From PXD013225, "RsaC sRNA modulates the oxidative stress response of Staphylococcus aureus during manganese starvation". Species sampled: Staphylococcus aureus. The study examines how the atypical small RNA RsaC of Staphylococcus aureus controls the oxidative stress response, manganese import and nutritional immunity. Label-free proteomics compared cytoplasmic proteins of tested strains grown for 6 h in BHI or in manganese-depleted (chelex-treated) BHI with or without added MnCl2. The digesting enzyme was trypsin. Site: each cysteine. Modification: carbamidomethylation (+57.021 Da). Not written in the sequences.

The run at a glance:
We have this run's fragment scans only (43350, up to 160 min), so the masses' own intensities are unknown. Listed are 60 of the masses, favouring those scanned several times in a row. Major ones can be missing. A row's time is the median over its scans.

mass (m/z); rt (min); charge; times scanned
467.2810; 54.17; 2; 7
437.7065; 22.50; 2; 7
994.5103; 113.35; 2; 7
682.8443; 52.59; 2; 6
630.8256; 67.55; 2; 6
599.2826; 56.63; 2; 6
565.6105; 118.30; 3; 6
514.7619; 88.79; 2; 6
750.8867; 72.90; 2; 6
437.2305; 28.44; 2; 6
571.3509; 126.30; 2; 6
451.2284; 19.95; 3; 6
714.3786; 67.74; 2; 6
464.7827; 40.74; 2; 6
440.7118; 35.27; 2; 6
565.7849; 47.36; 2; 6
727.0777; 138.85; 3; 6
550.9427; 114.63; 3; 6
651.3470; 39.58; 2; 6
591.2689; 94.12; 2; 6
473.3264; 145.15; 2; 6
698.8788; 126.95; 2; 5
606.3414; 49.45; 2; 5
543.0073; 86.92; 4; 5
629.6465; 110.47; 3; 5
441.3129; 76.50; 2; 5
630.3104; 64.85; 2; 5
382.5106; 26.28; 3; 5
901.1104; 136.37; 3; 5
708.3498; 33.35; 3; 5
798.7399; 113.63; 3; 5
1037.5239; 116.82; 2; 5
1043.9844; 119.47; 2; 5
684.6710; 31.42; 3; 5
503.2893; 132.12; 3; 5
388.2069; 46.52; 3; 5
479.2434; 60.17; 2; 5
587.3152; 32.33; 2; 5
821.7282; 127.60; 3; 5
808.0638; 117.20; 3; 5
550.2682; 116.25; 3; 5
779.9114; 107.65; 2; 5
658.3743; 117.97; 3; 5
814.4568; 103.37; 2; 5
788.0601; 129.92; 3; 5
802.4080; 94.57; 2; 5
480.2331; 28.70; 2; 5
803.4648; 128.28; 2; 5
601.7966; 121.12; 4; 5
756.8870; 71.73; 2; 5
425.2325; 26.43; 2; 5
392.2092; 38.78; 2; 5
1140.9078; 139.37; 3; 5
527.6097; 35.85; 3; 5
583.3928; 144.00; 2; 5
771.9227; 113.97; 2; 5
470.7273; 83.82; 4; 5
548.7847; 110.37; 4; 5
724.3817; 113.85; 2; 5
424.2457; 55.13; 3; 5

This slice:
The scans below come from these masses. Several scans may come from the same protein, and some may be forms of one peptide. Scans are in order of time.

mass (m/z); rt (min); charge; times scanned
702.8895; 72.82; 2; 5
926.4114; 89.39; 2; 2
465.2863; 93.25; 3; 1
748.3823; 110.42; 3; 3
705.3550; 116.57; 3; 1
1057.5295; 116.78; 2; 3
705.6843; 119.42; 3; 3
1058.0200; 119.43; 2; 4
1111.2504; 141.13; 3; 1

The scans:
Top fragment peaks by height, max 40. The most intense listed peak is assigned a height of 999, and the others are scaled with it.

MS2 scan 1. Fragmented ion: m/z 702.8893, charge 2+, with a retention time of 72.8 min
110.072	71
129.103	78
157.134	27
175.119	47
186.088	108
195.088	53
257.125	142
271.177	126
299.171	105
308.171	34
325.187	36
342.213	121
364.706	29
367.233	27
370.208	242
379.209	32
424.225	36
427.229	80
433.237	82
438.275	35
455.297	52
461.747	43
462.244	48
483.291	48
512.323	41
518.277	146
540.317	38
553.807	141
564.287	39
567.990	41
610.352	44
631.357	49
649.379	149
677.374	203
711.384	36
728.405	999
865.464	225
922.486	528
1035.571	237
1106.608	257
Sequence: GGAIALGHPIGASGAR, probability 0.99
Assignments:
110.072: Imm-H
175.119: y1
186.088: b3
195.088: int(GH)
271.177: a4
299.171: b4
308.171: int(LGH)
342.213: a5
364.706: y8^2+
370.208: b5
379.209: int(ALGH)
433.237: y9^2+
455.297: a6
461.747: y10^2+
462.244: y10^2+ 13C
483.291: b6
512.323: a7
540.317: b7
553.807: y12^2+
610.352: y13^2+
631.357: y7
649.379: a8
677.374: b8
711.384: y8-17
728.405: y8
865.464: y9
922.486: y10
1035.571: y11
1106.608: y12

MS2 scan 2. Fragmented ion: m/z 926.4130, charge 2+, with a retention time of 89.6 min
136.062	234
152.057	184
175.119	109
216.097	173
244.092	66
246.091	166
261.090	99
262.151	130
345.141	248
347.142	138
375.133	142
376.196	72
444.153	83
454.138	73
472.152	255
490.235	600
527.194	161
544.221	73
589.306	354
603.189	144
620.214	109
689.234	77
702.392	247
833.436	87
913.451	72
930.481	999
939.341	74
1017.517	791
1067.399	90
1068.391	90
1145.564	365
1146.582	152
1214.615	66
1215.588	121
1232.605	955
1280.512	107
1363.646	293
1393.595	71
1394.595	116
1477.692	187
Sequence: GGMENMSQSPMLVNNSR, probability 0.99
Assignments:
175.119: y1
216.097: int(SQ)
244.092: int(EN)
246.091: b3
261.090: int(ME)
262.151: y2
375.133: b4
376.196: y3
472.152: b5-17
490.235: y4
589.306: y5
603.189: b6-17
620.214: b6
689.234: b7-18
702.392: y6
833.436: y7
913.451: y8-17
930.481: y8
1017.517: y9
1145.564: y10
1215.588: y11-17
1232.605: y11
1363.646: y12
1477.692: y13

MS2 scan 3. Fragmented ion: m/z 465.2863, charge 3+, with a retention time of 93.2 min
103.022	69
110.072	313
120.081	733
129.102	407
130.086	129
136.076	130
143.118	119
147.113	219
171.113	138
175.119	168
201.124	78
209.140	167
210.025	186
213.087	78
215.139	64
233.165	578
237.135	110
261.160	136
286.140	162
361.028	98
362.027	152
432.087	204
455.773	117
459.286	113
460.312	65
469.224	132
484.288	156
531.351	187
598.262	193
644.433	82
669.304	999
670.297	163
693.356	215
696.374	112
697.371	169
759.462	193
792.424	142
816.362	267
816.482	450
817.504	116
Sequence: ELKLPPEKVNVK, probability 0.65
Assignments:
129.102: y1-18
130.086: y1-17
147.113: y1
215.139: a2
455.773: y8^2+
459.286: y4

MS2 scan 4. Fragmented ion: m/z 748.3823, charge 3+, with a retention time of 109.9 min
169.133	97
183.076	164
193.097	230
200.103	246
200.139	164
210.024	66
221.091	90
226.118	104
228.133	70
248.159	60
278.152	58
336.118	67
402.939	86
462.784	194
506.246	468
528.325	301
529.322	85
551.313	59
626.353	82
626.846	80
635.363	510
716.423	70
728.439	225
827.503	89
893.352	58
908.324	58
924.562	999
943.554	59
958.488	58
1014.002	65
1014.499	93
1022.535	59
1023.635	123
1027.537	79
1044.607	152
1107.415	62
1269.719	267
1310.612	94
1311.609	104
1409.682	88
Sequence: AQQN(+0.98)GEFDSEIVPVSIPQRK, probability 0.80
Assignments:
183.076: b2-17
200.103: b2
226.118: int(PQ)
462.784: y8^2+
528.325: y4
728.439: y6
827.503: y7
924.562: y8
958.488: y17^2+
1014.002: y18-17^2+
1014.499: y18-17^2+ 13C
1022.535: y18^2+
1023.635: y9
1107.415: b10

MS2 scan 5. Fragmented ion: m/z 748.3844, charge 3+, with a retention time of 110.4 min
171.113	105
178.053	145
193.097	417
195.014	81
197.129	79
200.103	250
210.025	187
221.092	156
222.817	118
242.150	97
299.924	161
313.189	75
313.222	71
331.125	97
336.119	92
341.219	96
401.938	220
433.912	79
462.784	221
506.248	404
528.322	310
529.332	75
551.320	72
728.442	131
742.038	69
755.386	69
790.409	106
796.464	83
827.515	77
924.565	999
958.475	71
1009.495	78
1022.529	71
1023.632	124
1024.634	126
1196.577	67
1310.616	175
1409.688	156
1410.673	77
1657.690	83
Sequence: AQQN(+0.98)GEFDSEIVPVSIPQRK, probability 0.85
Assignments:
200.103: b2
462.784: y8^2+
528.322: y4
728.442: y6
827.515: y7
924.565: y8
1022.529: y18^2+
1023.632: y9
1024.634: y9 13C

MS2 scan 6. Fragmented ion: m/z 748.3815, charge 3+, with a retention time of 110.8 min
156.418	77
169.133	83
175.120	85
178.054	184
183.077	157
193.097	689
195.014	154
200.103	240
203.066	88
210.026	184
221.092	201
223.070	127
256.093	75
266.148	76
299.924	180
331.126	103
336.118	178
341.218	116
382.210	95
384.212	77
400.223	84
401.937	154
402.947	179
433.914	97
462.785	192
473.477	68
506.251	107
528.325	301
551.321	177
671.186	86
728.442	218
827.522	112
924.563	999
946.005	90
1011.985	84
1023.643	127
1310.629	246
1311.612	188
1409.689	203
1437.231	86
Same precursor as scan 5 and at about the same time. Recurring here: scan 5's b2, y4, y6, y8 and y8^2+.
Sequence: AQQN(+0.98)GEFDSEIVPVSIPQRK, probability 0.85
Assignments:
183.077: b2-17
200.103: b2
462.785: y8^2+
528.325: y4
728.442: y6
924.563: y8

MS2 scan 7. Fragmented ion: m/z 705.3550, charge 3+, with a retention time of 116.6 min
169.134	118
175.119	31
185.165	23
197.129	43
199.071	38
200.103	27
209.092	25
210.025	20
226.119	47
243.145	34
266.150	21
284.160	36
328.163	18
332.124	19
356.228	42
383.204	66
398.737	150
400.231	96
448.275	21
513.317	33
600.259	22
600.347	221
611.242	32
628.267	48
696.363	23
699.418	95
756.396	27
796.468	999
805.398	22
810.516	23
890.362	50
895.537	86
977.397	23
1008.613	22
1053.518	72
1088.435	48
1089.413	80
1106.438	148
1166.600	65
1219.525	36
Sequence: AQQNGEFDSEIVPVSIPQR, probability 0.99
Assignments:
169.134: int(VP-28)
175.119: y1
197.129: int(VP)
200.103: b2
226.119: int(PQ)
266.150: int(PVS-18)
284.160: int(PVS)
328.163: b3
383.204: y3-17
398.737: y7^2+
400.231: y3
448.275: y8^2+
513.317: y4
600.347: y5
611.242: b6-17
628.267: b6
699.418: y6
796.468: y7
890.362: b8
895.537: y8
977.397: b9
1008.613: y9
1088.435: b10-18
1089.413: b10-17
1106.438: b10
1219.525: b11

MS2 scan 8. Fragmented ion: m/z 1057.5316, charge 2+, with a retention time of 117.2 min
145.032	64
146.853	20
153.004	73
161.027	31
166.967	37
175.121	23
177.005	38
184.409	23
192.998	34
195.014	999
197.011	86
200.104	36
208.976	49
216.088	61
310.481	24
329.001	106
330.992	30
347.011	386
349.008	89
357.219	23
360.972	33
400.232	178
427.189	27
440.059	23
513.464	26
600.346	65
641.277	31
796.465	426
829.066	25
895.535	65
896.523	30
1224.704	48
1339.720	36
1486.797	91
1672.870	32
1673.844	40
Same neutral mass as scan 7, in a different charge state. Recurring here: that scan's b2, y1, y3, y5, y7 and y8.
Sequence: AQQNGEFDSEIVPVSIPQR, probability 0.99
Assignments:
175.121: y1
200.104: b2
400.232: y3
600.346: y5
796.465: y7
895.535: y8
1224.704: y11
1339.720: y12
1486.797: y13
1672.870: y15

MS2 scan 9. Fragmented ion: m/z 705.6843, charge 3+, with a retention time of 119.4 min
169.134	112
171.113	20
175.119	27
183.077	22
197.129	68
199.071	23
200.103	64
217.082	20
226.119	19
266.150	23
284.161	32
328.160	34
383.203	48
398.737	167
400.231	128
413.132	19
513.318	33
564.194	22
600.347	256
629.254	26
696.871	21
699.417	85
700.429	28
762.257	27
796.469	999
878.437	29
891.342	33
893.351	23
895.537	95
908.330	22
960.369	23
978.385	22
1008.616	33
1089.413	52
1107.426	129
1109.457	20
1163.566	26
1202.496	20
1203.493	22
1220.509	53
Compared with scan 8, this peptide measures about 0.98 Da heavier. The peaks in common include that scan's b2, y1, y3, y5, y7 and y8.
Sequence: AQQN(+0.98)GEFDSEIVPVSIPQR, probability 0.95
Assignments:
169.134: int(VP-28)
175.119: y1
183.077: b2-17
197.129: int(VP)
199.071: int(SE-18)
200.103: b2
217.082: int(SE)
226.119: int(PQ)
266.150: int(PVS-18)
284.161: int(PVS)
328.160: b3
383.203: y3-17
398.737: y7^2+
400.231: y3
513.318: y4
600.347: y5
629.254: b6
699.417: y6
796.469: y7
891.342: b8
895.537: y8
960.369: b9-18
978.385: b9
1008.616: y9
1089.413: b10-18
1107.426: b10
1202.496: b11-18
1203.493: b11-18 13C
1220.509: b11

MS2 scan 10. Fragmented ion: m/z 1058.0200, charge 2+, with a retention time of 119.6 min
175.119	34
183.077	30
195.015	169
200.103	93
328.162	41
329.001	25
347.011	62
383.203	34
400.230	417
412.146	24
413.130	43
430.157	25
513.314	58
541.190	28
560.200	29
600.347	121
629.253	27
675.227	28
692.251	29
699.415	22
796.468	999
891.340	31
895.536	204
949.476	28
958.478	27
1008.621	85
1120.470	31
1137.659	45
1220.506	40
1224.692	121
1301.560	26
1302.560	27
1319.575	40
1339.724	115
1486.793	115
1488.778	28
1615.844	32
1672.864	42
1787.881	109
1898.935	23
Same neutral mass as scan 9, at another charge and at about the same time. The peaks in common include that scan's y1, y3, y4, y5, y6, y7, y8 and y9.
Sequence: AQQN(+0.98)GEFDSEIVPVSIPQR, probability 0.99
Assignments:
175.119: y1
183.077: b2-17
200.103: b2
328.162: b3
383.203: y3-17
400.230: y3
430.157: int(QN(+0.98)GE)
513.314: y4
600.347: y5
629.253: b6
699.415: y6
796.468: y7
895.536: y8
949.476: y17-18^2+
958.478: y17^2+
1008.621: y9
1137.659: y10
1220.506: b11
1224.692: y11
1301.560: b12-18
1302.560: b12-17
1319.575: b12
1339.724: y12
1486.793: y13
1615.844: y14
1672.864: y15
1787.881: y16

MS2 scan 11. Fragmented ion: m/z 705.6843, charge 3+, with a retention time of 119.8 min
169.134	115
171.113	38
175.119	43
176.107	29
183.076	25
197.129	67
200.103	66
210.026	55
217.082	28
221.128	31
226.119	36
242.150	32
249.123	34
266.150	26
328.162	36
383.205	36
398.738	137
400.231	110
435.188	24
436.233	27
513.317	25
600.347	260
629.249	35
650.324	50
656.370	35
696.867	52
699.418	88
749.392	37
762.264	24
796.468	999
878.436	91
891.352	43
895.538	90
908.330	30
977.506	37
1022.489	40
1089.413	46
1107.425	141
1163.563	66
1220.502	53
The same precursor as scan 9 and at about the same time. Recurring here: scan 9's y1, y3, y4, y5, y6, y7, y7^2+ and y8.
Sequence: AQQN(+0.98)GEFDSEIVPVSIPQR, probability 0.95
Assignments:
169.134: int(VP-28)
175.119: y1
183.076: b2-17
197.129: int(VP)
200.103: b2
217.082: int(SE)
226.119: int(PQ)
328.162: b3
383.205: y3-17
398.738: y7^2+
400.231: y3
513.317: y4
600.347: y5
629.249: b6
699.418: y6
796.468: y7
891.352: b8
895.538: y8
1089.413: b10-18
1107.425: b10
1220.502: b11

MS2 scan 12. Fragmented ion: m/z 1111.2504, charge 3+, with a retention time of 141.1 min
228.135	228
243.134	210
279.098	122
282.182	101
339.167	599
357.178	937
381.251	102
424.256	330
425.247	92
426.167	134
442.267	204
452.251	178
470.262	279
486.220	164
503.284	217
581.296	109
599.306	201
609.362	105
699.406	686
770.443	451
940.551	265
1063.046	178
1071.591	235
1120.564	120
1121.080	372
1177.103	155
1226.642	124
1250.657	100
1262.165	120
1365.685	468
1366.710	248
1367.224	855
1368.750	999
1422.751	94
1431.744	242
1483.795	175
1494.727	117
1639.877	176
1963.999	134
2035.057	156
Sequence: ELNIEPLAVLDGFGSHGVDPSIMGIAPVGAVEK, probability 0.98
Assignments:
228.135: int(LN)
243.134: b2
282.182: int(PLA)
339.167: b3-18
357.178: b3
381.251: int(PLAV)
424.256: int(PVGAV)
442.267: y9^2+
452.251: b4-18
470.262: b4
503.284: y5
581.296: b5-18
599.306: b5
609.362: int(PLAVLD)
699.406: y7
770.443: y8
940.551: y10
1063.046: y22^2+
1071.591: y11
1120.564: y23^2+
1177.103: y24^2+
1226.642: y25^2+
1262.165: y26^2+
1367.224: y28^2+
1368.750: y14
1422.751: y29-18^2+
1431.744: y29^2+
1483.795: y15
1639.877: y17
1963.999: b19

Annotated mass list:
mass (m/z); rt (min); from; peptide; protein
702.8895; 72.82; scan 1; GGAIALGHPIGASGAR; SAV0354
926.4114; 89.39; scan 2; GGMENMSQSPMLVNNSR; SAV0354
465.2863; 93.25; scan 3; ELKLPPEKVNVK (uncertain); SAV0354, if the peptide is right
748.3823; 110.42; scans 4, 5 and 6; AQQN(+0.98)GEFDSEIVPVSIPQRK; SAV0354
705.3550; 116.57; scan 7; AQQNGEFDSEIVPVSIPQR; SAV0354
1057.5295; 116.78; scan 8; AQQNGEFDSEIVPVSIPQR; SAV0354
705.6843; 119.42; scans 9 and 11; AQQN(+0.98)GEFDSEIVPVSIPQR; SAV0354
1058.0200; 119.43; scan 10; AQQN(+0.98)GEFDSEIVPVSIPQR; SAV0354
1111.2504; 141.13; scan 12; ELNIEPLAVLDGFGSHGVDPSIMGIAPVGAVEK; SAV0354

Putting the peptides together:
- Scans 1, 2, 5, 6, 7, 8, 9, 10, 11 and 12: 5 peptides of Probable acetyl-CoA acyltransferase (SAV0354, Q99WM3). These scans cover residues 113-129, 189-208, 267-299 and 342-357 of its 393 residues. Scans 3 and 4 may belong here too.